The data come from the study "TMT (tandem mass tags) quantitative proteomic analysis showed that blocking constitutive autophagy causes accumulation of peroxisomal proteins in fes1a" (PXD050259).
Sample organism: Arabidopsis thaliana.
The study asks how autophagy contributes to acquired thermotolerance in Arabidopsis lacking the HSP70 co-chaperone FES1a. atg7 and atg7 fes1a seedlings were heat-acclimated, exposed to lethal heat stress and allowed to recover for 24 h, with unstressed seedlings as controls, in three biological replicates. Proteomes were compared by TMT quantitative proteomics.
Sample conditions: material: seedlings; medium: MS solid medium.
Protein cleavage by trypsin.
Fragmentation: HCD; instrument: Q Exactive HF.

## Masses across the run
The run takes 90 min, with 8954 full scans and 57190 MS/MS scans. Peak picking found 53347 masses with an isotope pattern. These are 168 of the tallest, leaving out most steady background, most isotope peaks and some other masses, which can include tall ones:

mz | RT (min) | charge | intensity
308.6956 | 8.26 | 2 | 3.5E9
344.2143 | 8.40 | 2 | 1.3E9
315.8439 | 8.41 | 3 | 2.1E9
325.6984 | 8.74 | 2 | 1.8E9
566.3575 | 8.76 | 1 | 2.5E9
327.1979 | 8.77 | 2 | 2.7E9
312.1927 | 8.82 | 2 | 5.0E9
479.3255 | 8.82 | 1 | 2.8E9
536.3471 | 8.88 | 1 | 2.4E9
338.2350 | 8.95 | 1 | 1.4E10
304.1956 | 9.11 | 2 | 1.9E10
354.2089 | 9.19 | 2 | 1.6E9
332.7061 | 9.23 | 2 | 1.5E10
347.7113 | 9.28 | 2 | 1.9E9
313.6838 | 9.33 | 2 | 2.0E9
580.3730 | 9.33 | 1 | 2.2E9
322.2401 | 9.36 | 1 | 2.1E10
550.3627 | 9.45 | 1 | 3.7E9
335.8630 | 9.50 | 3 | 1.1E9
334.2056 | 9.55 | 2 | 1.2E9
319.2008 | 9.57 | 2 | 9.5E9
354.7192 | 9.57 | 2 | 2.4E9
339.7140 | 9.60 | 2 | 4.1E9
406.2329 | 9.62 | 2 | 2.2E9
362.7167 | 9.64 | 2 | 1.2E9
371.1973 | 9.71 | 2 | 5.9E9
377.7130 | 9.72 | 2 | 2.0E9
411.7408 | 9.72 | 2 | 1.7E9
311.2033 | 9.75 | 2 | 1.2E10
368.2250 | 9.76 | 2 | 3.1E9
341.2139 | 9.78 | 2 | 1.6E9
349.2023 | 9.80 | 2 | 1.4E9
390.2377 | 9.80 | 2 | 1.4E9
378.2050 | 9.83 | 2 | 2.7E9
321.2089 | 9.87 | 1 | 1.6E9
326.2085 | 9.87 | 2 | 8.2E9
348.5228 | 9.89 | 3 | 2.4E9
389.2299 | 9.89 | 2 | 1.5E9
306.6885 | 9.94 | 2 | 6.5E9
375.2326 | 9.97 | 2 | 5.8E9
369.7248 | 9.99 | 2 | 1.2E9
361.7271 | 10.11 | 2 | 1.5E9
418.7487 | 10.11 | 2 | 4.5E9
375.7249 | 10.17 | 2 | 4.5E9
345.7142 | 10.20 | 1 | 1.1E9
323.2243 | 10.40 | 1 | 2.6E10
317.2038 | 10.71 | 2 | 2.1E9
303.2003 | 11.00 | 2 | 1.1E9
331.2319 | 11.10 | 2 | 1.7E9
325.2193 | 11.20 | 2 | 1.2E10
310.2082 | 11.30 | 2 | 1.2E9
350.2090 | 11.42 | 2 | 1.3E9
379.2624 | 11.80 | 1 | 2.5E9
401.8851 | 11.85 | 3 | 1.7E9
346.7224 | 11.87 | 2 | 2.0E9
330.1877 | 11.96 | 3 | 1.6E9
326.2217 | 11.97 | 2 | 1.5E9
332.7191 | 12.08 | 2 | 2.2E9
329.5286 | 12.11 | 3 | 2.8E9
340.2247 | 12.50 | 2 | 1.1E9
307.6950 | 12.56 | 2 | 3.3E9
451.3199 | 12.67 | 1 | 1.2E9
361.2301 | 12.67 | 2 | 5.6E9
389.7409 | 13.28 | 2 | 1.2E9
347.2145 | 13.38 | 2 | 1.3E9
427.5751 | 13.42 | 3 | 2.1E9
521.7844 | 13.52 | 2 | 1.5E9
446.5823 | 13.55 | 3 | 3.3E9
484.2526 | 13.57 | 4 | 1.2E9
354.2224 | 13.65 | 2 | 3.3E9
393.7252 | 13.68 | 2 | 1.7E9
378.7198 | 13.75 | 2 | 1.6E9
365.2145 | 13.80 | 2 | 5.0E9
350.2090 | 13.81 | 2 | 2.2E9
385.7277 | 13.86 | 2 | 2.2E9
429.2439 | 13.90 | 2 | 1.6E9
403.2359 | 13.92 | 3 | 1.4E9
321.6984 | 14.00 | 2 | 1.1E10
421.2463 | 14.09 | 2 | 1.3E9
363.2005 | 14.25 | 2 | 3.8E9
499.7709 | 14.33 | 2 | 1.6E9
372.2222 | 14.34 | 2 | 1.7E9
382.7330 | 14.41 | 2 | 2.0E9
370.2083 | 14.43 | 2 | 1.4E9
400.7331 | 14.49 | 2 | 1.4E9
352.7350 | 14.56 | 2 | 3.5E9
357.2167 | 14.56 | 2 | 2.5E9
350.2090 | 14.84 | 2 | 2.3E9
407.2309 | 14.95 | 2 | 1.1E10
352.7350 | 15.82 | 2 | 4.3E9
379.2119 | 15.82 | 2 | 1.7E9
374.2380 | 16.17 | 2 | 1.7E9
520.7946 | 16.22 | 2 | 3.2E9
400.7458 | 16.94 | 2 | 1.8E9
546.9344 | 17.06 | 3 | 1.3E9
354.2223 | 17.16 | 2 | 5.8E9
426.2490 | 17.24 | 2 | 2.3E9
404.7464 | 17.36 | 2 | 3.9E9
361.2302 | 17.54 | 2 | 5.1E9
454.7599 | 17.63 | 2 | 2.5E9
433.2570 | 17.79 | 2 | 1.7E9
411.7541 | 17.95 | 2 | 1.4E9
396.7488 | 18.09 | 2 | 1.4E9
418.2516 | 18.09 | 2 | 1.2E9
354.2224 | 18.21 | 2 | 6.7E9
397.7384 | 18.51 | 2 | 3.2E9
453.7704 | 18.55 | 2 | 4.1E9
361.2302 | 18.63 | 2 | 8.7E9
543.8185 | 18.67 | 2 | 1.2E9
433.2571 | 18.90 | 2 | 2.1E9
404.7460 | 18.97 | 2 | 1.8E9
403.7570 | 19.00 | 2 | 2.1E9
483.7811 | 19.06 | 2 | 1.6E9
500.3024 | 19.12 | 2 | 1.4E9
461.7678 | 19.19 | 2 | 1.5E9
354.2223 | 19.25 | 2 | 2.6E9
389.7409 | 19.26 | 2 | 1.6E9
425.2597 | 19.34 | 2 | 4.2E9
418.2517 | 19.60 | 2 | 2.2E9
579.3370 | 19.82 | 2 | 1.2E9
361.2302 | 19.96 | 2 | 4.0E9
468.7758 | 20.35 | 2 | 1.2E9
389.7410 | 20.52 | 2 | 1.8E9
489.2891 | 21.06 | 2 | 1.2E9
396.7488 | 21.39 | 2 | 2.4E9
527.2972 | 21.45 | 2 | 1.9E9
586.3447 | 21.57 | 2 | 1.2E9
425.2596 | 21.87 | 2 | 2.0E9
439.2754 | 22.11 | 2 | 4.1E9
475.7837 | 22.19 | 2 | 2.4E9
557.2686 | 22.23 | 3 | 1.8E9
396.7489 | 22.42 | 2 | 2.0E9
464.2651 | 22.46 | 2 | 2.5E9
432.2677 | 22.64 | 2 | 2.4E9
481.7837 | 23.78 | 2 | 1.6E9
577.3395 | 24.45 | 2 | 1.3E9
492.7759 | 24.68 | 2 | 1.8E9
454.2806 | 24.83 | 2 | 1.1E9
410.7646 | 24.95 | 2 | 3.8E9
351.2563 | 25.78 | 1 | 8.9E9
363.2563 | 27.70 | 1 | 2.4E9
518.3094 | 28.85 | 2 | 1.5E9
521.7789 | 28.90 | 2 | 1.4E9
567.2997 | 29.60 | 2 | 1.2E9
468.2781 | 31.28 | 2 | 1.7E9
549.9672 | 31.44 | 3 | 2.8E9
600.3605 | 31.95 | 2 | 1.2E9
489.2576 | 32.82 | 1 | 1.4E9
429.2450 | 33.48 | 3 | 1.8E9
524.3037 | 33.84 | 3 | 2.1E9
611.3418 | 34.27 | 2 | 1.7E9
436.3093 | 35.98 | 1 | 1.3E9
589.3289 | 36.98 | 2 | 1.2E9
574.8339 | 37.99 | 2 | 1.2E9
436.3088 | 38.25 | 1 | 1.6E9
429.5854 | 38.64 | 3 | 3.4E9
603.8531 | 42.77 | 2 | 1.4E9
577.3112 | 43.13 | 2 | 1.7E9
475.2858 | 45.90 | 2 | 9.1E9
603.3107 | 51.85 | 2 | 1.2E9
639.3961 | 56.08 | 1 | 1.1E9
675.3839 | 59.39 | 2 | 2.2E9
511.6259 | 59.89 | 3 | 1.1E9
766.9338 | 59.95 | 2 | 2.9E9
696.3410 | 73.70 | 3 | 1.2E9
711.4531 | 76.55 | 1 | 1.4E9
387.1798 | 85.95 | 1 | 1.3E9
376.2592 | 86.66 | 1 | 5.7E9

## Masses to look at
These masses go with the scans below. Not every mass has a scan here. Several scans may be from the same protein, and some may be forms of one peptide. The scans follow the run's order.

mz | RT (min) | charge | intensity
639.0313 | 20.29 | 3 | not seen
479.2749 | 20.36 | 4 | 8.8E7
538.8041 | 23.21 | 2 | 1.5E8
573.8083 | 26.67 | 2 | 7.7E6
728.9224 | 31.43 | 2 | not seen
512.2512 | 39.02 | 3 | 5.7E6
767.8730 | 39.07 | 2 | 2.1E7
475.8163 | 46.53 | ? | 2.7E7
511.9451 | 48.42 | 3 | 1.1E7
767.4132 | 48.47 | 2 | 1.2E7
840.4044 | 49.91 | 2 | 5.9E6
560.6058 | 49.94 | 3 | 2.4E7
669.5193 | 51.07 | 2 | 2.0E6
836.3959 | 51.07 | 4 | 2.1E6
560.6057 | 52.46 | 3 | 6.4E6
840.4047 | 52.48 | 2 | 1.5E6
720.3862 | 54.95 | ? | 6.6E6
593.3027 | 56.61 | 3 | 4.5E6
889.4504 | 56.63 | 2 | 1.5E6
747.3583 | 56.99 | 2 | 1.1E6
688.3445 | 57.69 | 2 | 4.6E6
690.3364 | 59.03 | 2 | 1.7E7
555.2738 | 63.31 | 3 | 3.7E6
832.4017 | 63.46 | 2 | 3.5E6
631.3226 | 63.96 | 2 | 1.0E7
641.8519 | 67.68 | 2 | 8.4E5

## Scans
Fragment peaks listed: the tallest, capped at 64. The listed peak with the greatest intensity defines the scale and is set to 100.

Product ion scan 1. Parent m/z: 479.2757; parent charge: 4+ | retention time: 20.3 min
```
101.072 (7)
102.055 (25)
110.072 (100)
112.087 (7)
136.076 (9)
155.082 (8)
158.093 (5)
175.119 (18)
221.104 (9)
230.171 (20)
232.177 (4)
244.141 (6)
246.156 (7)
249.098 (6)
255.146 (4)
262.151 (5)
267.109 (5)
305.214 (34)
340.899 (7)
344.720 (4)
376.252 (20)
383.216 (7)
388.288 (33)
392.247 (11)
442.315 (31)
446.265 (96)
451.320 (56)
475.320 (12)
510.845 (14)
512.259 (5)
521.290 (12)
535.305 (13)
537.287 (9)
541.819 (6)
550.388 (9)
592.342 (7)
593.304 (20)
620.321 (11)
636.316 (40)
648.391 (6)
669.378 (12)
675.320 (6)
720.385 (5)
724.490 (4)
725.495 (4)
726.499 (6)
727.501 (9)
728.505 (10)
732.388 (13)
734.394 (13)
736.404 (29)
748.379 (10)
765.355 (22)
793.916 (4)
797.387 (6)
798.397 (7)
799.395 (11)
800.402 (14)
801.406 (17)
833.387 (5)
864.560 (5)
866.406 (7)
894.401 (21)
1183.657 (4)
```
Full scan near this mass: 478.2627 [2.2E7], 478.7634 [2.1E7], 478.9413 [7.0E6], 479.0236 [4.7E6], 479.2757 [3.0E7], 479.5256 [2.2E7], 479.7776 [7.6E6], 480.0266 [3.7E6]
Assigned peaks: y1 451.32, y2++ 442.32, y3++ 510.85, y3+++ 340.90, b1 392.25, b2 521.29, b3 636.32, b4 765.36, b5 894.40, b7++ 732.39, a5 866.41, imm(E) 102.06, imm(H) 110.07, whole tag 305.21
Ranked matches:
1) [+304.2071]-SEDEEHK[+304.2071]K[+304.2071] (99%)

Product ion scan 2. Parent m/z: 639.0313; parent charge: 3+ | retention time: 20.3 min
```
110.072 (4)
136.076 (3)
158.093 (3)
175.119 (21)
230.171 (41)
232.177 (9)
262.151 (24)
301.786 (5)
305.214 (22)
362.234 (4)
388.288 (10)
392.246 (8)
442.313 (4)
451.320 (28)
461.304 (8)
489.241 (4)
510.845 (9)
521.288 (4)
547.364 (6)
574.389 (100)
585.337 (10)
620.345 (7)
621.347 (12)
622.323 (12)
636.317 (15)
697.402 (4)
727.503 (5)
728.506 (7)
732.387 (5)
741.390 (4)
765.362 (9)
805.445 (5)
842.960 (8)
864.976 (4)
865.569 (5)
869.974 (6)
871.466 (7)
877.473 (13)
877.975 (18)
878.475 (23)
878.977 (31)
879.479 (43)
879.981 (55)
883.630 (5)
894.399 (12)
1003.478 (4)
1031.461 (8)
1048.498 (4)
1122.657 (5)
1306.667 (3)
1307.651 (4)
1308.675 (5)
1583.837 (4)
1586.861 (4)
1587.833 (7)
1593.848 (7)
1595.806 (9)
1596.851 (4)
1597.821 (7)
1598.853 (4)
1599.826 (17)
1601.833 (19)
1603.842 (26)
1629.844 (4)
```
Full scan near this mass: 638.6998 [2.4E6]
Assigned peaks: y1 451.32, y2 883.63, y2++ 442.31, y3++ 510.85, y6++ 697.40, b1 392.25, b2 521.29, b3 636.32, b4 765.36, b5 894.40, b6 1031.46, b7++ 732.39, imm(H) 110.07, whole tag 305.21
Ranked matches:
1) [+304.2071]-SEDEEHK[+304.2071]K[+304.2071] with an M+1 precursor (90%)

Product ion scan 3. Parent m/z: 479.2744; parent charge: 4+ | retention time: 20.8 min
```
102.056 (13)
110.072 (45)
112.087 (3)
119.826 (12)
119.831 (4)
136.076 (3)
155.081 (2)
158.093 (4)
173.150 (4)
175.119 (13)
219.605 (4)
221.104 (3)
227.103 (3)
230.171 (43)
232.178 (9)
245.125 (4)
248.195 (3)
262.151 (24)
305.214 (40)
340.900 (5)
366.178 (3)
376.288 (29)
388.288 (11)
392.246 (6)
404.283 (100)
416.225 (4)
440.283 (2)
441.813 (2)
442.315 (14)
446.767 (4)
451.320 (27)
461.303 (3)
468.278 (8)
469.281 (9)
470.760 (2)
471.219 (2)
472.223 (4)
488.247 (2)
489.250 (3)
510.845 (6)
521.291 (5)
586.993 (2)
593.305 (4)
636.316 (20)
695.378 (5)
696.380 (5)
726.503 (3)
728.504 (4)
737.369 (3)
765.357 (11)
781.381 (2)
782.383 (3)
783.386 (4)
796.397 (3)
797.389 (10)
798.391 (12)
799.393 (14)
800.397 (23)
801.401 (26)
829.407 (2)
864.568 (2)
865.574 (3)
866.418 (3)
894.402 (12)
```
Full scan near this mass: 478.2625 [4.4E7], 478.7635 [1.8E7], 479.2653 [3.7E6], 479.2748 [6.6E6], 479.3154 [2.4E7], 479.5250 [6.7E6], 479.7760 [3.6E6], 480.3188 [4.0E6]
The same precursor as scan 1. Recurring here: that scan's b2, b3, b4, b5, y1, y2++, y3++ and y3+++.
Assigned peaks: y1 451.32, y2++ 442.32, y3++ 510.85, y3+++ 340.90, b1 392.25, b2 521.29, b3 636.32, b4 765.36, b5 894.40, a4 737.37, imm(E) 102.06, imm(H) 110.07, whole tag 305.21
Ranked matches:
1) [+304.2071]-SEDEEHK[+304.2071]K[+304.2071] (99%)

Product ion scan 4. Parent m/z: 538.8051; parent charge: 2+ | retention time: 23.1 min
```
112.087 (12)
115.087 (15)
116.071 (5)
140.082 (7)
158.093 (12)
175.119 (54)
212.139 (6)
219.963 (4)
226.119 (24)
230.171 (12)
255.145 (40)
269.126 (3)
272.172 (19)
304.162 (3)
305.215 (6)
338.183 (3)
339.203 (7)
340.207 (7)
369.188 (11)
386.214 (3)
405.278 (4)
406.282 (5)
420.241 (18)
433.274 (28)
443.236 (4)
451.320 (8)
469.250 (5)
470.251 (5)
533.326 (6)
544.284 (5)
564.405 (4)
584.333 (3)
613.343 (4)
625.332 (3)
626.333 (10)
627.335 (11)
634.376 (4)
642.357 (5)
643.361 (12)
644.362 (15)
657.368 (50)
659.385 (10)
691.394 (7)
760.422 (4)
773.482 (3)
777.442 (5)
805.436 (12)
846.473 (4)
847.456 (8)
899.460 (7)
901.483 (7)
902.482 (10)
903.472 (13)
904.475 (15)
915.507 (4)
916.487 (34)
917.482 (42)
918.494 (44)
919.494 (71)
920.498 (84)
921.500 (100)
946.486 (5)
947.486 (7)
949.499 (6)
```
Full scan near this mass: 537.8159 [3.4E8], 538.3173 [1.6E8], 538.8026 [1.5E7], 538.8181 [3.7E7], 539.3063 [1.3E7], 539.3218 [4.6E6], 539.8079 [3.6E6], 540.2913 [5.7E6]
Assigned peaks: y1 175.12, y2 272.17, y3 386.21, y4 443.24, y5 544.28, y6 657.37, b1 420.24, b2 533.33, b3 634.38, b4 691.39, b5 805.44, b6 902.48, y1-NH3 158.09, y2-NH3 255.15, y3-NH3 369.19, a5 777.44, internal-GNP 269.13, imm(R-NH3) 112.09, whole tag 305.22
Ranked matches:
1) [+304.2071]-DITGNPR (99%)

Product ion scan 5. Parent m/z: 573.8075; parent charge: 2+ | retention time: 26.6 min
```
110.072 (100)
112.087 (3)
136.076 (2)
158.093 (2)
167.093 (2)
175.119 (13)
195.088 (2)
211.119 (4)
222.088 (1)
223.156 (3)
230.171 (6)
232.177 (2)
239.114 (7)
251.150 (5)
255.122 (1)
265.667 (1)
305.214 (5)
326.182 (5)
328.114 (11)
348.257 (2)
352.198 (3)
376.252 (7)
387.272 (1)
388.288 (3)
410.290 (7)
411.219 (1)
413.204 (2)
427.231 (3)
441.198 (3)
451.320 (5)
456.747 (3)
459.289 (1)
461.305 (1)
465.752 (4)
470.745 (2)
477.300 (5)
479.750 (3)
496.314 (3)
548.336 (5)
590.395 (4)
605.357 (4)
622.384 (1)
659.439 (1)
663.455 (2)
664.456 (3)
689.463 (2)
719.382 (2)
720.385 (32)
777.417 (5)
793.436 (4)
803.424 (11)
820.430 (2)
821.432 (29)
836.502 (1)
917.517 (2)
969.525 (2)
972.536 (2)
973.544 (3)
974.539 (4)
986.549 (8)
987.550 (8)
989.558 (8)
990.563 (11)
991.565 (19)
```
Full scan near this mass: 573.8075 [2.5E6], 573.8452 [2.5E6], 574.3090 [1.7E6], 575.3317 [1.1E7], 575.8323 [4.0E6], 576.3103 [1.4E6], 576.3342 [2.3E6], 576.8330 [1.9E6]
Assigned peaks: y3 326.18, y4 427.23, b1 376.25, b2 477.30, b3 548.34, b4 605.36, b5 720.39, b6 821.43, b7++ 479.75, b2-H2O 459.29, b6-H2O 803.42, b7-H2O++ 470.75, a1 348.26, a6 793.44, internal-TH-CO 211.12, internal-HL-CO 223.16, internal-TH 239.11, internal-HL 251.15, internal-THL 352.20, imm(H) 110.07, whole tag 305.21
Ranked matches:
1) [+304.2071]-ATAGDTHLG (99%)

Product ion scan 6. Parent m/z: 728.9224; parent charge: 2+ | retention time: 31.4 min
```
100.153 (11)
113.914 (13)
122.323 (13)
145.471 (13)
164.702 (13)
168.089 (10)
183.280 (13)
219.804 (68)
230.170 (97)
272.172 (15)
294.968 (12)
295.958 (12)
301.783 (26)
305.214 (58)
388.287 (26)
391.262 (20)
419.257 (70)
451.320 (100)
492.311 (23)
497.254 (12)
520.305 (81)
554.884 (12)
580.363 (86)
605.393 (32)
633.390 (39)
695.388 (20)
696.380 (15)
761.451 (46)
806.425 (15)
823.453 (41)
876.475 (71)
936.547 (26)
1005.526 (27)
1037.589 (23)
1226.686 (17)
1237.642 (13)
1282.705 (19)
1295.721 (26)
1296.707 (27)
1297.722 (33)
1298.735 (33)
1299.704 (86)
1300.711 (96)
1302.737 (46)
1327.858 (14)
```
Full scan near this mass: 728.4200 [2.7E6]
Assigned peaks: y1 451.32, y2 580.36, y3 695.39, y4 823.45, y6 1037.59, b1 419.26, b2 520.31, b3 633.39, b4 761.45, b5 876.48, b6 1005.53, y4-NH3 806.43, a1 391.26, a2 492.31, a3 605.39, whole tag 305.21
Ranked matches:
1) [+304.2071]-NTIQDEK[+304.2071] with an M+1 precursor (99%)

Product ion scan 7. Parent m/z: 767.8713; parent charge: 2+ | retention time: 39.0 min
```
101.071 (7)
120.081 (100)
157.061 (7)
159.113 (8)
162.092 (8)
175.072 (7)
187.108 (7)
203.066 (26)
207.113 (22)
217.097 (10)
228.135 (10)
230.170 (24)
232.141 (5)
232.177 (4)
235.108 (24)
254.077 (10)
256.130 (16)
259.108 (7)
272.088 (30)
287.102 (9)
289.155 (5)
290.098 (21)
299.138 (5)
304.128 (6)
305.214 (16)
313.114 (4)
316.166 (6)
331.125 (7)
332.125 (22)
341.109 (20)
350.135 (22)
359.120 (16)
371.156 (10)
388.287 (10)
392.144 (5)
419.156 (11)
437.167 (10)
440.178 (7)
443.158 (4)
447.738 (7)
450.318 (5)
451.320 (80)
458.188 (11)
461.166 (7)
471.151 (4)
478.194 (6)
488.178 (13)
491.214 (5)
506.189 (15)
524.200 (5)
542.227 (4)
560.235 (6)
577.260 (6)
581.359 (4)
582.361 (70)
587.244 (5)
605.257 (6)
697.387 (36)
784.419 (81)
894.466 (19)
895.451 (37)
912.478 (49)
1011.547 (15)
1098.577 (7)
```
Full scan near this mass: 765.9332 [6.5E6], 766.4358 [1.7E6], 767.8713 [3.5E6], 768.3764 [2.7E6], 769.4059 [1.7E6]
Assigned peaks: y1 451.32, y2 582.36, y3 697.39, y4 784.42, y5 912.48, y6 1011.55, y7 1098.58, b2 235.11, b3 350.14, b4 437.17, b5 524.20, y5-H2O 894.47, y5-NH3 895.45, y5-H2O++ 447.74, b2-H2O 217.10, b3-H2O 332.13, b4-H2O 419.16, b5-H2O 506.19, b6-H2O 605.26, a2 207.11, internal-SS-H2O 157.06, internal-SV-CO 159.11, internal-SS 175.07, internal-SV 187.11, internal-SD 203.07, internal-VQ 228.14, internal-SDS-H2O 272.09, internal-SDS 290.10, internal-QSD-H2O 313.11, internal-QSD 331.13, imm(Q) 101.07, imm(F) 120.08, whole tag 305.21
Ranked matches:
1) FSDSSVQSDMK[+304.2071] (99%)

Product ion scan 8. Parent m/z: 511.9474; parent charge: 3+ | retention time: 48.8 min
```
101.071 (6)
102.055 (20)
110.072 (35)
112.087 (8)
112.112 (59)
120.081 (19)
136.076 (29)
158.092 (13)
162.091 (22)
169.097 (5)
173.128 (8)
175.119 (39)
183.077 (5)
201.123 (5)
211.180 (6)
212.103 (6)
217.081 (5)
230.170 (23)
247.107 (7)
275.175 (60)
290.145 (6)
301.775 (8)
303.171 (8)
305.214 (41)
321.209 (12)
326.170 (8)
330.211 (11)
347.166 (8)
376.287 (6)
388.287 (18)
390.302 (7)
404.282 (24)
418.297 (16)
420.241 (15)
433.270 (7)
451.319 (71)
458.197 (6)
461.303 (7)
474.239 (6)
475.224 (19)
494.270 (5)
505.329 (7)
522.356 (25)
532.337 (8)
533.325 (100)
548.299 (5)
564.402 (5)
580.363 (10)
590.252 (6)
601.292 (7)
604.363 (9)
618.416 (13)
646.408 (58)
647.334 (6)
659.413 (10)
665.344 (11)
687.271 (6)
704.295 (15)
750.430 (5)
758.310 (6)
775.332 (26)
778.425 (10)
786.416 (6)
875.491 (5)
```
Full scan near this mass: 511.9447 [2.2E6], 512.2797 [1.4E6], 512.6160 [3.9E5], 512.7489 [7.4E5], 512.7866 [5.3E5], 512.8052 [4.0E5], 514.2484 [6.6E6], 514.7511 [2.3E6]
Assigned peaks: y1 175.12, y2 290.15, y3 347.17, y4 475.22, y5 590.25, y6 704.30, y7 775.33, b1 404.28, b2 533.33, b3 646.41, y1-NH3 158.09, y4-NH3 458.20, y6-NH3 687.27, y7-NH3 758.31, a1 376.29, a2 505.33, a3 618.42, imm(Q) 101.07, imm(E) 102.06, imm(R-NH3) 112.09, whole tag 305.21
Ranked matches:
1) [+304.2071]-VEIIANDQGN[+0.9840]R (99%)

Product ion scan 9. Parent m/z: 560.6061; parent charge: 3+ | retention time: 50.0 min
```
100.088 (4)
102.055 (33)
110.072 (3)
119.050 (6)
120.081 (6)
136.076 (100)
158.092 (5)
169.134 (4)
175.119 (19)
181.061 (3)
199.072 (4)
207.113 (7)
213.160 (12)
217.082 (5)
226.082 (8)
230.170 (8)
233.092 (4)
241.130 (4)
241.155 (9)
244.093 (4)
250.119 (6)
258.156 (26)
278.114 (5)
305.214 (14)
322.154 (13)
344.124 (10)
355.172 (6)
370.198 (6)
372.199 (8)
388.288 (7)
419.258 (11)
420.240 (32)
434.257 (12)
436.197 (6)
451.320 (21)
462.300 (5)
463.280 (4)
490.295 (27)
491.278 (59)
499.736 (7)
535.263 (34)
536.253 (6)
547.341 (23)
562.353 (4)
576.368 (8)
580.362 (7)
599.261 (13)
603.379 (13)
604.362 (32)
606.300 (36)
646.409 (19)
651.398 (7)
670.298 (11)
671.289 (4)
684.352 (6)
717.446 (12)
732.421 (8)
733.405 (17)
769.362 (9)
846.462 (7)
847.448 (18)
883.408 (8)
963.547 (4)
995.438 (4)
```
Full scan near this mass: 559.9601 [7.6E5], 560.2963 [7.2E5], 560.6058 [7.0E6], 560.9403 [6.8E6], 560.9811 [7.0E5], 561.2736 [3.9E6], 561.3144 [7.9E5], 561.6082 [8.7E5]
Assigned peaks: y1 175.12, y2 322.15, y3 436.20, y4 599.26, y5 670.30, b1 420.24, b2 491.28, b3 604.36, b4 733.41, b5 847.45, y1-NH3 158.09, y2-CH4SO 258.16, y3-CH4SO 372.20, y4-CH4SO 535.26, y5-CH4SO 606.30, y6-CH4SO 769.36, y7-CH4SO 883.41, a2 463.28, a3 576.37, imm(E) 102.06, imm(Y) 136.08, whole tag 305.21
Ranked matches:
1) [+304.2071]-N[+0.9840]ALENYAYNM[+15.9949]R (90%)
2) [+304.2071]-NALEN[+0.9840]YAYNM[+15.9949]R (10%)
Positional isomers that this scan does not fully resolve.

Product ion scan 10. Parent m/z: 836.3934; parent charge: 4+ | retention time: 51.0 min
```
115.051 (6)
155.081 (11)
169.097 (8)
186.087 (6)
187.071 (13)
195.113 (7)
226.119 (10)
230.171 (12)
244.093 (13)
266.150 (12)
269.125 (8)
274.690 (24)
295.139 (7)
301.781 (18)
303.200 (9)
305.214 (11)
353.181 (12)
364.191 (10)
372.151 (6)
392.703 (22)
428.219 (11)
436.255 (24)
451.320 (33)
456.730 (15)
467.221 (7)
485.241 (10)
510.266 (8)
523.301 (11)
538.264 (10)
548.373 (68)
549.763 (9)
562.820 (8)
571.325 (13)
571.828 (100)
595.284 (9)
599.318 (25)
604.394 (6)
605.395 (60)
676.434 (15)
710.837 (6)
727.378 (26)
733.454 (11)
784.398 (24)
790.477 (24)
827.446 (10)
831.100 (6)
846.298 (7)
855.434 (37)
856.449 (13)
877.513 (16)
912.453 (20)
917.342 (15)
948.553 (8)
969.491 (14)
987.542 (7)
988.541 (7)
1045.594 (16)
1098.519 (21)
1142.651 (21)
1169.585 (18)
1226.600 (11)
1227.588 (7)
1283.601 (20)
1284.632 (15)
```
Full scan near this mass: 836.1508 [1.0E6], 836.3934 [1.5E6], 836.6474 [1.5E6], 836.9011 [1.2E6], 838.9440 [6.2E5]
Assigned peaks: y1 451.32, y2 548.37, y2++ 274.69, y3 605.40, y3++ 303.20, y4 676.43, y5 733.45, y6 790.48, y7 877.51, y8 948.55, y9 1045.59, y9++ 523.30, y10 1142.65, y10++ 571.83, b1 436.26, b2 599.32, b3 727.38, b4 784.40, b5 855.43, b6 912.45, b8 1098.52, b11 1283.60, y10-H2O++ 562.82, a2 571.33, a5 827.45, internal-GG 115.05, internal-GP 155.08, internal-AP 169.10, internal-QG 186.09, internal-GE 187.07, internal-PP 195.11, internal-PGA 226.12, internal-GGE 244.09, internal-APP 266.15, internal-GGPG 269.13, internal-PPAS 353.18, whole tag 305.21
Ranked matches:
1) [+304.2071]-MYQGAGGEAGGPGASGMDDDAPPASGGAGPK[+304.2071] with an M+1 precursor (99%)

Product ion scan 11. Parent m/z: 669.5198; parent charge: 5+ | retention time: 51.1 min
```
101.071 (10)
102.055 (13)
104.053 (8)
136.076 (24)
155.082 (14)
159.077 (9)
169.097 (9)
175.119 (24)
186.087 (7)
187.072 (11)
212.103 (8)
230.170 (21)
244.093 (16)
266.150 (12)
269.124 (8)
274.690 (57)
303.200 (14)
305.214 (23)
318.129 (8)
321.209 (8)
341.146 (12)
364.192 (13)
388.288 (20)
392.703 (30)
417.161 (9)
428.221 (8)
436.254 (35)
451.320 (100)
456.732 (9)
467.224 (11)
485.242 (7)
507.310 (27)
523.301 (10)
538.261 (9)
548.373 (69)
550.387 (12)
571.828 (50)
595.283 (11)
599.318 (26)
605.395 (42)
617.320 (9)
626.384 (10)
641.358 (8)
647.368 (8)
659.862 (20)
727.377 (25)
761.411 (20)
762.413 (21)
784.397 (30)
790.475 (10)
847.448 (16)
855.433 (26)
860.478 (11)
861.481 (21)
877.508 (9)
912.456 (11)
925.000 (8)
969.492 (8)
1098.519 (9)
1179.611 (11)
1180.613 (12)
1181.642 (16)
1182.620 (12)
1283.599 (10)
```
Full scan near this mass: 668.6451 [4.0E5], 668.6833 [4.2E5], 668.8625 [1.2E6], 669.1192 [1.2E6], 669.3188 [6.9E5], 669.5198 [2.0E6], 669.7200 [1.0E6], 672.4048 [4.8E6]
Assigned peaks: y1 451.32, y2 548.37, y2++ 274.69, y3 605.40, y3++ 303.20, y6 790.48, y7 877.51, y9++ 523.30, y10++ 571.83, b1 436.25, b2 599.32, b3 727.38, b4 784.40, b5 855.43, b6 912.46, b8 1098.52, b11 1283.60, y7-NH3 860.48, internal-GP 155.08, internal-AS 159.08, internal-AP 169.10, internal-QG 186.09, internal-GE 187.07, internal-GGP 212.10, internal-GGE 244.09, internal-APP 266.15, internal-GGPG 269.12, internal-PPASGG 467.22, imm(Q) 101.07, imm(E) 102.06, imm(M) 104.05, imm(Y) 136.08, whole tag 305.21, y7-NH3 isotope 861.48
Ranked matches:
1) [+304.2071]-MYQGAGGEAGGPGASGMDDDAPPASGGAGPK[+304.2071] with an M+2 precursor (99%)

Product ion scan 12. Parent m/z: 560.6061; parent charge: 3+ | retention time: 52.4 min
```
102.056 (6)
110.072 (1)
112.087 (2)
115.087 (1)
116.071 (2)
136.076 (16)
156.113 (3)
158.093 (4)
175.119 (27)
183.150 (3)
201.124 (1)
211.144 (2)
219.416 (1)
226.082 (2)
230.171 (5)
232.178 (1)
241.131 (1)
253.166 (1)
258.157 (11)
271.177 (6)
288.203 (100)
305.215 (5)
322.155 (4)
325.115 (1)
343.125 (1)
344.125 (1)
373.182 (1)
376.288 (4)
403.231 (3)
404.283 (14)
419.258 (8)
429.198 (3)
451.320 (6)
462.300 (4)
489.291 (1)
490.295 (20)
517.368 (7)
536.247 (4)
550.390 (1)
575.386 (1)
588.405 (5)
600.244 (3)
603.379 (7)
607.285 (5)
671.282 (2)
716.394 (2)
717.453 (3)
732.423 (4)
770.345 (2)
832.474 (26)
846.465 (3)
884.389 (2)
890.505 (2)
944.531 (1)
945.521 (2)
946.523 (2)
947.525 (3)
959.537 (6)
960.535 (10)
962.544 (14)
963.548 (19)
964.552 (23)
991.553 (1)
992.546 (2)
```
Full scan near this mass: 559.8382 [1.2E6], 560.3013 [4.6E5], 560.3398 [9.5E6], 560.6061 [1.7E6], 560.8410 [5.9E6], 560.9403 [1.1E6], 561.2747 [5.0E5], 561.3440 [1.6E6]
Assigned peaks: y1 175.12, y2 322.16, y4 600.24, y5 671.28, b1 419.26, b2 490.30, b3 603.38, b4 732.42, b5 846.47, y1-NH3 158.09, y2-CH4SO 258.16, y3-CH4SO 373.18, y4-CH4SO 536.25, y5-CH4SO 607.29, y6-CH4SO 770.35, y7-CH4SO 884.39, a2 462.30, a3 575.39, imm(E) 102.06, imm(R-NH3) 112.09, imm(Y) 136.08, whole tag 305.22
Ranked matches:
1) [+304.2071]-NALENYAYN[+0.9840]M[+15.9949]R (95%)

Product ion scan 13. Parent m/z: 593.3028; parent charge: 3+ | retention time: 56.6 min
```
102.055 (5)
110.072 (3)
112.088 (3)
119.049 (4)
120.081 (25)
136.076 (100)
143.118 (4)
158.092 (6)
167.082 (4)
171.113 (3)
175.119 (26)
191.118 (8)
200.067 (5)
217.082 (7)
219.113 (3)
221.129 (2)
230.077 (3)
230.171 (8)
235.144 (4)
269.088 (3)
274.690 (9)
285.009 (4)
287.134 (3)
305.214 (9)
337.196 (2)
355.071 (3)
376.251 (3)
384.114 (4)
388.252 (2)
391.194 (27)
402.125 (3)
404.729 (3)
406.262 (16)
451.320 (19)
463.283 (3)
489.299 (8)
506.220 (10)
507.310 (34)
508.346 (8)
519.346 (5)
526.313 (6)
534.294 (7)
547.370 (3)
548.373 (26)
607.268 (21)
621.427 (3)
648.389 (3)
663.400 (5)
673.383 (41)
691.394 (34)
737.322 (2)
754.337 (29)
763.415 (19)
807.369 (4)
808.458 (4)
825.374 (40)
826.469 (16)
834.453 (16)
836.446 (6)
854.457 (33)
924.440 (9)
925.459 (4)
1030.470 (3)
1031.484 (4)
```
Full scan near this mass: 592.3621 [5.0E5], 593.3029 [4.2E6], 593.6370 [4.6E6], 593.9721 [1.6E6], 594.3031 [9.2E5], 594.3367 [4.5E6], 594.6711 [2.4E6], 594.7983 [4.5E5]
Assigned peaks: y1 175.12, y3 391.19, y4 506.22, y5 607.27, y6 754.34, y7 825.37, y8 924.44, b1 406.26, b2 507.31, b4 691.39, b5 854.46, y1-NH3 158.09, y2-NH3 287.13, y7-H2O 807.37, b2-H2O 489.30, b4-H2O 673.38, b5-H2O 836.45, a4 663.40, internal-VA-CO 143.12, internal-VA 171.11, internal-AF-CO 191.12, internal-TD 217.08, internal-AF 219.11, imm(E) 102.06, imm(R-NH3) 112.09, imm(F) 120.08, imm(Y) 136.08, whole tag 305.21
Ranked matches:
1) [+304.2071]-TTPSYVAFTDSER (99%)

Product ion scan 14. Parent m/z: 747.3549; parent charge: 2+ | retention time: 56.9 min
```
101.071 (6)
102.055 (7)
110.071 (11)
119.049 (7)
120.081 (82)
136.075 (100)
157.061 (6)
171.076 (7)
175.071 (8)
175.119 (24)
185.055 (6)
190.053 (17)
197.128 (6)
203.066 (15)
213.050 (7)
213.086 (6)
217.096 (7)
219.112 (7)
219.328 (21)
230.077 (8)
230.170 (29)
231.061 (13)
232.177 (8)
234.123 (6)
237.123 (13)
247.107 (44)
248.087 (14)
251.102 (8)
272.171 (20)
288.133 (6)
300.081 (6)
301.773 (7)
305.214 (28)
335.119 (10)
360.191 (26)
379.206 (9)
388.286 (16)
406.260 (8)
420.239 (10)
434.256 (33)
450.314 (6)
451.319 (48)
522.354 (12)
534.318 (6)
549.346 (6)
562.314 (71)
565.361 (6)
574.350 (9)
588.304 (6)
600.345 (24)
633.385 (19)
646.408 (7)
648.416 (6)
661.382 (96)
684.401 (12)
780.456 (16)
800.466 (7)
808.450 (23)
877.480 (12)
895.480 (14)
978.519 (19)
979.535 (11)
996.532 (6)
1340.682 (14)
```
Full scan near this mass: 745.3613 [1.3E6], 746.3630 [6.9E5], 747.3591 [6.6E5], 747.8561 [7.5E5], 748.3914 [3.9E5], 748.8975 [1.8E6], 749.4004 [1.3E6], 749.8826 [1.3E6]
Assigned peaks: y2 248.09, y3 335.12, b1 434.26, b2 562.31, b3 661.38, b4 808.45, b5 895.48, b6 996.53, y2-H2O 230.08, y2-NH3 231.06, b6-H2O 978.52, a1 406.26, a2 534.32, a3 633.39, a4 780.46, internal-SD-CO 175.07, internal-SD-H2O 185.06, internal-SD 203.07, internal-YS 251.10, imm(Q) 101.07, imm(E) 102.06, imm(F) 120.08, imm(Y) 136.08, whole tag 305.21
Ranked matches:
1) [+304.2071]-EQVFSTYSDN (99%)

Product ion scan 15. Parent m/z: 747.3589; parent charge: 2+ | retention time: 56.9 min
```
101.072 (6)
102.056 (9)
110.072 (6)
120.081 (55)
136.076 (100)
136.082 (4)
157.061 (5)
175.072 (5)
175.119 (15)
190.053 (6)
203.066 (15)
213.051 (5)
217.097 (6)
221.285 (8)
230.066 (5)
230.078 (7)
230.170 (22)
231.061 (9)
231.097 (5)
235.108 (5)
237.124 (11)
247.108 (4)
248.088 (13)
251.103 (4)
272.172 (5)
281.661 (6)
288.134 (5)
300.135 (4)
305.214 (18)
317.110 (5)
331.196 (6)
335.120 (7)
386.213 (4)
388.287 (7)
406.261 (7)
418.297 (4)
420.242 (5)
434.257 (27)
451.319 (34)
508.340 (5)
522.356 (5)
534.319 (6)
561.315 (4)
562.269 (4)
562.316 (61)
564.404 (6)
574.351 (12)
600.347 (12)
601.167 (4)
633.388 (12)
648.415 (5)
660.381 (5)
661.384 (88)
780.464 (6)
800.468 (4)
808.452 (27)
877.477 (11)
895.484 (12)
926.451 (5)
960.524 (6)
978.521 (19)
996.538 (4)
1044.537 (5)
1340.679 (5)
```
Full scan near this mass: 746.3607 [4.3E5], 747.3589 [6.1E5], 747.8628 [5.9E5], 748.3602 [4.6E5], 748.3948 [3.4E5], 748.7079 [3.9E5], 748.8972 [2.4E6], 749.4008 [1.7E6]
The same precursor as scan 14 and at about the same time. The peaks in common include that scan's b1, b2, b3, b4, b5, b6, y2 and y3.
Assigned peaks: y2 248.09, y3 335.12, b1 434.26, b2 562.32, b3 661.38, b4 808.45, b5 895.48, b6 996.54, y2-H2O 230.08, y2-NH3 231.06, y3-H2O 317.11, b5-H2O 877.48, b6-H2O 978.52, a1 406.26, a2 534.32, a3 633.39, internal-SD-CO 175.07, internal-SD 203.07, internal-FS-H2O 217.10, internal-FS 235.11, internal-YS 251.10, imm(Q) 101.07, imm(E) 102.06, imm(F) 120.08, imm(Y) 136.08, whole tag 305.21
Ranked matches:
1) [+304.2071]-EQVFSTYSDN (99%)

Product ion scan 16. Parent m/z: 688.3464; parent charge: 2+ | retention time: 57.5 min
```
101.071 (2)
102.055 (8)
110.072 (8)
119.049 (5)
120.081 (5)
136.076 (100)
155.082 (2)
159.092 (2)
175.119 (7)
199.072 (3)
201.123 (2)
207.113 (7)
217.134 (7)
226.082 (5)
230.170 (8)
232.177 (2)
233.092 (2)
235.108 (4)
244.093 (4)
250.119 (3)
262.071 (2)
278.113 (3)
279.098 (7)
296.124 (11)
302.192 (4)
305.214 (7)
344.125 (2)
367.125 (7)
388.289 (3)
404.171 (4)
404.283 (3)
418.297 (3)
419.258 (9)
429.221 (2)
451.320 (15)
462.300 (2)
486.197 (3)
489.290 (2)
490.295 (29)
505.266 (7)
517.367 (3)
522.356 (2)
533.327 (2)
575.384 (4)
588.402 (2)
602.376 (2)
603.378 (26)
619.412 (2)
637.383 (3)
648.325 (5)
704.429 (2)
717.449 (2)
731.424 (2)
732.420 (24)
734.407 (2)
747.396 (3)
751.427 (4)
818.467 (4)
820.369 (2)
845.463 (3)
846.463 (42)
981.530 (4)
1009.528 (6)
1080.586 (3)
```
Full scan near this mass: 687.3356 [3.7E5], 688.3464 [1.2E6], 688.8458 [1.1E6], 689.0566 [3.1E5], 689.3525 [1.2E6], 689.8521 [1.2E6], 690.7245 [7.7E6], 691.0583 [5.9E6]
Compared with scan 12, the neutral mass is about 304.12 Da lighter. Recurring here: that scan's b1, b2, b3, b4 and b5. Shifted by that mass: scan 12's y4 to 296.12 (y2 here).
Assigned peaks: y2 296.12, b1 419.26, b2 490.30, b3 603.38, b4 732.42, b5 846.46, b6 1009.53, y2-H2O 278.11, y2-NH3 279.10, a2 462.30, a3 575.38, a4 704.43, a5 818.47, a6 981.53, internal-YA-CO 207.11, internal-EN-H2O 226.08, internal-YA 235.11, internal-EN 244.09, imm(E) 102.06, imm(Y) 136.08, whole tag 305.21
Ranked matches:
1) [+304.2071]-NALENYAYN (99%)

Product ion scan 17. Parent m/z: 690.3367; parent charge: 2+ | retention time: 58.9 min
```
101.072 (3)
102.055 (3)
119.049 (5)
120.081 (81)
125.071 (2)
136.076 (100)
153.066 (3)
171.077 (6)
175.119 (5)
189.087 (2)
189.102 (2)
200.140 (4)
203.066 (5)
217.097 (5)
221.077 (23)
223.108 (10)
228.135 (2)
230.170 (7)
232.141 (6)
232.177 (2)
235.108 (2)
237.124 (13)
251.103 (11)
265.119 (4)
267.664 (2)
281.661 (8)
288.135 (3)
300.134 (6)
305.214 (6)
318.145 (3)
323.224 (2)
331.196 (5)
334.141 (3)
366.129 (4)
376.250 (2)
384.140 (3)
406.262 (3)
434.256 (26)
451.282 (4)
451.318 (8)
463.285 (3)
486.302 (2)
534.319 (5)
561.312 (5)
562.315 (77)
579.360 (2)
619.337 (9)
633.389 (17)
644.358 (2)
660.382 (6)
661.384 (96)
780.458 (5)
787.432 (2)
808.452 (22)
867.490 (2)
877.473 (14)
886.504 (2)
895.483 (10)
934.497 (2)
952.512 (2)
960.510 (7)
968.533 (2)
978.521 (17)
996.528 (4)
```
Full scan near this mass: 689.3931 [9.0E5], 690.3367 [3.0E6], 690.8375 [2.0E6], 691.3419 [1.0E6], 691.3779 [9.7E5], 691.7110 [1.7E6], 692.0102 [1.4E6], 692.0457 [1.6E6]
Against scan 14, the neutral mass is about 114.04 Da lighter. Shared peaks include that scan's b1, b2, b3, b4, b5 and b6. Shifted by that mass: that scan's y3 to 221.08 (y2 here).
Assigned peaks: y2 221.08, y3 384.14, b1 434.26, b2 562.32, b3 661.38, b4 808.45, b5 895.48, b6 996.53, y2-H2O 203.07, y3-H2O 366.13, b3-NH3 644.36, b5-H2O 877.47, b6-H2O 978.52, a1 406.26, a2 534.32, a3 633.39, a4 780.46, a5 867.49, a6 968.53, internal-ST-H2O 171.08, internal-ST 189.09, internal-QV-CO 200.14, internal-FS-H2O 217.10, internal-YS-CO 223.11, internal-QV 228.14, internal-FS 235.11, internal-TY-CO 237.12, internal-YS 251.10, internal-TY 265.12, imm(Q) 101.07, imm(E) 102.06, imm(F) 120.08, imm(Y) 136.08, whole tag 305.21
Ranked matches:
1) [+304.2071]-EQVFSTYSD (99%)

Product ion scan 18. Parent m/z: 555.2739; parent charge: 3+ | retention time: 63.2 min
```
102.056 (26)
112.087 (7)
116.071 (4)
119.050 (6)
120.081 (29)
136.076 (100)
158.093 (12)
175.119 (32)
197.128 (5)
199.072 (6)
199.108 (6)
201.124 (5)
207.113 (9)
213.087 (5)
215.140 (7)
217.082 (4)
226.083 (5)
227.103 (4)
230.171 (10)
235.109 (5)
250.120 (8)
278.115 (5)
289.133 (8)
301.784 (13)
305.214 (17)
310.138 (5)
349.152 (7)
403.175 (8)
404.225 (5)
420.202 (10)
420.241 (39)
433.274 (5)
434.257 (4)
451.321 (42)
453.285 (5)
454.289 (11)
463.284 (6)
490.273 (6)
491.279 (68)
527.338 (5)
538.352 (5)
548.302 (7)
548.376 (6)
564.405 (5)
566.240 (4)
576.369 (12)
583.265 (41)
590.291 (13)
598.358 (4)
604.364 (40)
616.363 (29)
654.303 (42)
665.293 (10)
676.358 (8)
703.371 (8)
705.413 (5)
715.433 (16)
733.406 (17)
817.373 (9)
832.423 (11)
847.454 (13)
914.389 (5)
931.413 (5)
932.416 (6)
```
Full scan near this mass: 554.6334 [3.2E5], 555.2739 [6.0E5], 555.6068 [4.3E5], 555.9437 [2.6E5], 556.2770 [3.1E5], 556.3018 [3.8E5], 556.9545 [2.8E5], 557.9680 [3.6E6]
Against scan 9, this peptide measures about 16.00 Da lighter. The peaks in common include scan 9's b1, b2, b3, b4, b5 and y1. Shifted by that mass: scan 9's y3 to 420.20, y4 to 583.27, y5 to 654.30.
Assigned peaks: y1 175.12, y3 420.20, y4 583.27, y5 654.30, y6 817.37, y7 931.41, b1 420.24, b2 491.28, b3 604.36, b4 733.41, b5 847.45, y1-NH3 158.09, y2-NH3 289.13, y3-NH3 403.18, y4-NH3 566.24, y7-NH3 914.39, a2 463.28, a3 576.37, a4 705.41, internal-YA-CO 207.11, internal-YA 235.11, internal-NY-CO 250.12, internal-NY 278.12, internal-NYA 349.15, imm(E) 102.06, imm(R-NH3) 112.09, imm(Y) 136.08, whole tag 305.21, y7 isotope 932.42
Ranked matches:
1) [+304.2071]-N[+0.9840]ALENYAYNMR (99%)

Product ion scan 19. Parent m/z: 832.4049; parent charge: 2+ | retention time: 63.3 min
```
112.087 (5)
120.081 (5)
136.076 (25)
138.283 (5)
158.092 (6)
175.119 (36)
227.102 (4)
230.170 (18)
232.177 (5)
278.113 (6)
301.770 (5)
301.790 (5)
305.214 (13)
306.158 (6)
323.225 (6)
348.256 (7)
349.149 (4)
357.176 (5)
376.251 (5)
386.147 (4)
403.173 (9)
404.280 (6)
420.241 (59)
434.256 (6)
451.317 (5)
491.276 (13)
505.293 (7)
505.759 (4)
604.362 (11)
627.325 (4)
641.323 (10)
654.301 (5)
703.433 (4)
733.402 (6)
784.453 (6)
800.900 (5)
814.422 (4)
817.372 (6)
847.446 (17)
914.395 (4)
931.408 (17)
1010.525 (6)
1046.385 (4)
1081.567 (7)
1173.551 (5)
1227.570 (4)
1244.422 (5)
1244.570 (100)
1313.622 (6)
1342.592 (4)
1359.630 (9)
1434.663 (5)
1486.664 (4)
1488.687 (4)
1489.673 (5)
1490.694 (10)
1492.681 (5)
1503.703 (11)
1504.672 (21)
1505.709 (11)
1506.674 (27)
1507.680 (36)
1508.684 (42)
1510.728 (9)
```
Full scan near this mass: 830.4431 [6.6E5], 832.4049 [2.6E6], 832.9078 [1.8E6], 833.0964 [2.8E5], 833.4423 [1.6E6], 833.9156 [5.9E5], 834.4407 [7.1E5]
Same neutral mass as scan 18, in a different charge state and at about the same time. Shared peaks include scan 18's b2, b3, b4, b5, y1, y5, y6 and y7.
Assigned peaks: y1 175.12, y2 306.16, y5 654.30, y6 817.37, y7 931.41, y9 1173.55, y10 1244.57, b1 420.24, b2 491.28, b3 604.36, b4 733.40, b5 847.45, b6 1010.53, b10 1489.67, y1-NH3 158.09, y3-NH3 403.17, y7-NH3 914.40, b8-NH3 1227.57, internal-NY 278.11, internal-NYA 349.15, internal-LEN 357.18, imm(R-NH3) 112.09, imm(Y) 136.08, whole tag 305.21
Ranked matches:
1) [+304.2071]-N[+0.9840]ALENYAYNMR (99%)

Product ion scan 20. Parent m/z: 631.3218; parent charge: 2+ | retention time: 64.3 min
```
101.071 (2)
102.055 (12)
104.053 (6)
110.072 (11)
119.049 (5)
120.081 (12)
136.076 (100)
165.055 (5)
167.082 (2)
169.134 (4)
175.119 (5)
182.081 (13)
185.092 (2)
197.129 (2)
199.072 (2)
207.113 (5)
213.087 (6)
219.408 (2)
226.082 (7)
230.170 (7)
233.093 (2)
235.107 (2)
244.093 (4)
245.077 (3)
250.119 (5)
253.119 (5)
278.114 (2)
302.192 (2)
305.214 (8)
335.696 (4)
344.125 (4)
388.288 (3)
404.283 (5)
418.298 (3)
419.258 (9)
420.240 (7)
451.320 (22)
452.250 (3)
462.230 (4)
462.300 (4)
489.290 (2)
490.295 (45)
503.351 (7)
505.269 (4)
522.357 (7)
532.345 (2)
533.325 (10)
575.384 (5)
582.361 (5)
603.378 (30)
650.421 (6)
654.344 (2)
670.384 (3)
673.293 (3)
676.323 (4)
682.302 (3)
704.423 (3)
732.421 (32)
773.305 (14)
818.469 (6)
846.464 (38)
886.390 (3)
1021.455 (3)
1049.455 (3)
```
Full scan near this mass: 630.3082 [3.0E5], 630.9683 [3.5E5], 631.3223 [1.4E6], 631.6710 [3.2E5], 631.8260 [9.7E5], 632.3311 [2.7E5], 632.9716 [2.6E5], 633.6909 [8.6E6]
Relative to scan 16, the neutral mass is about 114.05 Da lighter. Recurring here: that scan's b1, b2, b3, b4 and b5.
Assigned peaks: y1 182.08, y2 253.12, b1 419.26, b2 490.30, b3 603.38, b4 732.42, b5 846.46, y2-H2O 235.11, a2 462.30, a3 575.38, a4 704.42, a5 818.47, internal-EN-H2O 226.08, internal-EN 244.09, internal-NY-CO 250.12, internal-NY 278.11, imm(E) 102.06, imm(Y) 136.08, whole tag 305.21
Ranked matches:
1) [+304.2071]-NALENYAY (99%)

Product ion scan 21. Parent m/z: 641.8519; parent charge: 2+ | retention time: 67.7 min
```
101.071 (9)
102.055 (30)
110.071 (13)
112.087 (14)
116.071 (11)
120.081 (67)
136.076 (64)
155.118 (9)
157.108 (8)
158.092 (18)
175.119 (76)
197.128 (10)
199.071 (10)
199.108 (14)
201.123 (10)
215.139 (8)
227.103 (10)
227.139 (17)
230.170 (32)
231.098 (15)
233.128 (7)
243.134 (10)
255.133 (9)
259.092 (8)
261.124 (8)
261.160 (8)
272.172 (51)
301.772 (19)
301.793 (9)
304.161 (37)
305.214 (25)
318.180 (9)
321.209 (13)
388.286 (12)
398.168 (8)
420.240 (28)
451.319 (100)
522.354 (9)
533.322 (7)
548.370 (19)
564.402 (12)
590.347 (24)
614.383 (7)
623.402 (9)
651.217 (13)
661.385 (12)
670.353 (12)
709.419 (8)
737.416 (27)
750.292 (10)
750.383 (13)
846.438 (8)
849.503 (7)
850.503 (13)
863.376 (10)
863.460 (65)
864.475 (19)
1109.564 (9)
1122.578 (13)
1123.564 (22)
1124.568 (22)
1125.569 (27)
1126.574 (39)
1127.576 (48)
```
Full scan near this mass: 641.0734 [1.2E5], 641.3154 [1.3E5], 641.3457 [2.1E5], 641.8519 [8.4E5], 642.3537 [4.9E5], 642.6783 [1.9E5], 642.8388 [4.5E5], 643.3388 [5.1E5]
Assigned peaks: y1 175.12, y2 304.16, y6 750.38, y7 863.46, b1 420.24, b2 533.32, b3 590.35, b4 737.42, b5 850.50, y1-H2O 157.11, y1-NH3 158.09, y7-NH3 846.44, a4 709.42, internal-IGF 318.18, imm(E) 102.06, imm(R-NH3) 112.09, imm(F) 120.08, whole tag 305.21
Ranked matches:
1) [+304.2071]-DIGFLEER (99%)

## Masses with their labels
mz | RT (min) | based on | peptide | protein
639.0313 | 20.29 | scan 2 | [+304.2071]-SEDEEHK[+304.2071]K[+304.2071] with an M+1 precursor | HSP70-1 (or a close relative)
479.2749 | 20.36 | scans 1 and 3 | [+304.2071]-SEDEEHK[+304.2071]K[+304.2071] | HSP70-1 (or a close relative)
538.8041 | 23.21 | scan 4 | [+304.2071]-DITGNPR | HSP70-1 (or a close relative)
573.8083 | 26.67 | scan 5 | [+304.2071]-ATAGDTHLG | HSP70-1 (or a close relative)
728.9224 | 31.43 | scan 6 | [+304.2071]-NTIQDEK[+304.2071] with an M+1 precursor | HSP70-1
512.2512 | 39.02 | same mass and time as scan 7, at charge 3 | FSDSSVQSDMK[+304.2071] | HSP70-1
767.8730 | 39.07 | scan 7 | FSDSSVQSDMK[+304.2071] | HSP70-1
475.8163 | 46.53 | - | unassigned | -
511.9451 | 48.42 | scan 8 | [+304.2071]-VEIIANDQGN[+0.9840]R | HSP70-1 (or a close relative)
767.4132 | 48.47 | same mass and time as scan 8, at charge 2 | [+304.2071]-VEIIANDQGN[+0.9840]R | HSP70-1 (or a close relative)
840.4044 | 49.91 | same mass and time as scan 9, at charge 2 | [+304.2071]-N[+0.9840]ALENYAYNM[+15.9949]R (site uncertain) | HSP70-1 (or a close relative)
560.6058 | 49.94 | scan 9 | [+304.2071]-N[+0.9840]ALENYAYNM[+15.9949]R (site uncertain) | HSP70-1 (or a close relative)
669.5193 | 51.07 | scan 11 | [+304.2071]-MYQGAGGEAGGPGASGMDDDAPPASGGAGPK[+304.2071] with an M+2 precursor | HSP70-1
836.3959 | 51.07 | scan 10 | [+304.2071]-MYQGAGGEAGGPGASGMDDDAPPASGGAGPK[+304.2071] with an M+1 precursor | HSP70-1
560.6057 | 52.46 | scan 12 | [+304.2071]-NALENYAYN[+0.9840]M[+15.9949]R | HSP70-1 (or a close relative)
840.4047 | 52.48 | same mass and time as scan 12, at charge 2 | [+304.2071]-NALENYAYN[+0.9840]M[+15.9949]R | HSP70-1 (or a close relative)
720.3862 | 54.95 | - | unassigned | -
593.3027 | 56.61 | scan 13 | [+304.2071]-TTPSYVAFTDSER | HSP70-1 (or a close relative)
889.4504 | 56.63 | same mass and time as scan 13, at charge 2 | [+304.2071]-TTPSYVAFTDSER | HSP70-1 (or a close relative)
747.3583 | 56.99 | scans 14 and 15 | [+304.2071]-EQVFSTYSDN | HSP70-1 (or a close relative)
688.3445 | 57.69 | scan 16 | [+304.2071]-NALENYAYN | HSP70-1 (or a close relative)
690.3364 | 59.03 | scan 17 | [+304.2071]-EQVFSTYSD | HSP70-1 (or a close relative)
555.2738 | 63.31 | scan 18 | [+304.2071]-N[+0.9840]ALENYAYNMR | HSP70-1 (or a close relative)
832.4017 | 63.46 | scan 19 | [+304.2071]-N[+0.9840]ALENYAYNMR | HSP70-1 (or a close relative)
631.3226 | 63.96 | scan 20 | [+304.2071]-NALENYAY | HSP70-1 (or a close relative)
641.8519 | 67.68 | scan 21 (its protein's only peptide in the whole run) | [+304.2071]-DIGFLEER | SREBP regulating gene protein (Q9LX32) (rests on one peptide)

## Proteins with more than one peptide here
- Scans 1, 2, 3, 4, 5, 6, 7, 8, 9, 10, 11, 12, 13, 14, 15, 16, 17, 18, 19 and 20: 13 peptides of Heat shock 70 kDa protein 1 (HSP70-1, P22953). These scans cover residues 29-52, 81-91, 227-235, 258-264, 431-440, 533-540, 546-563 and 616-646 of its 651 residues. 10 of the peptides could also come from a close relative.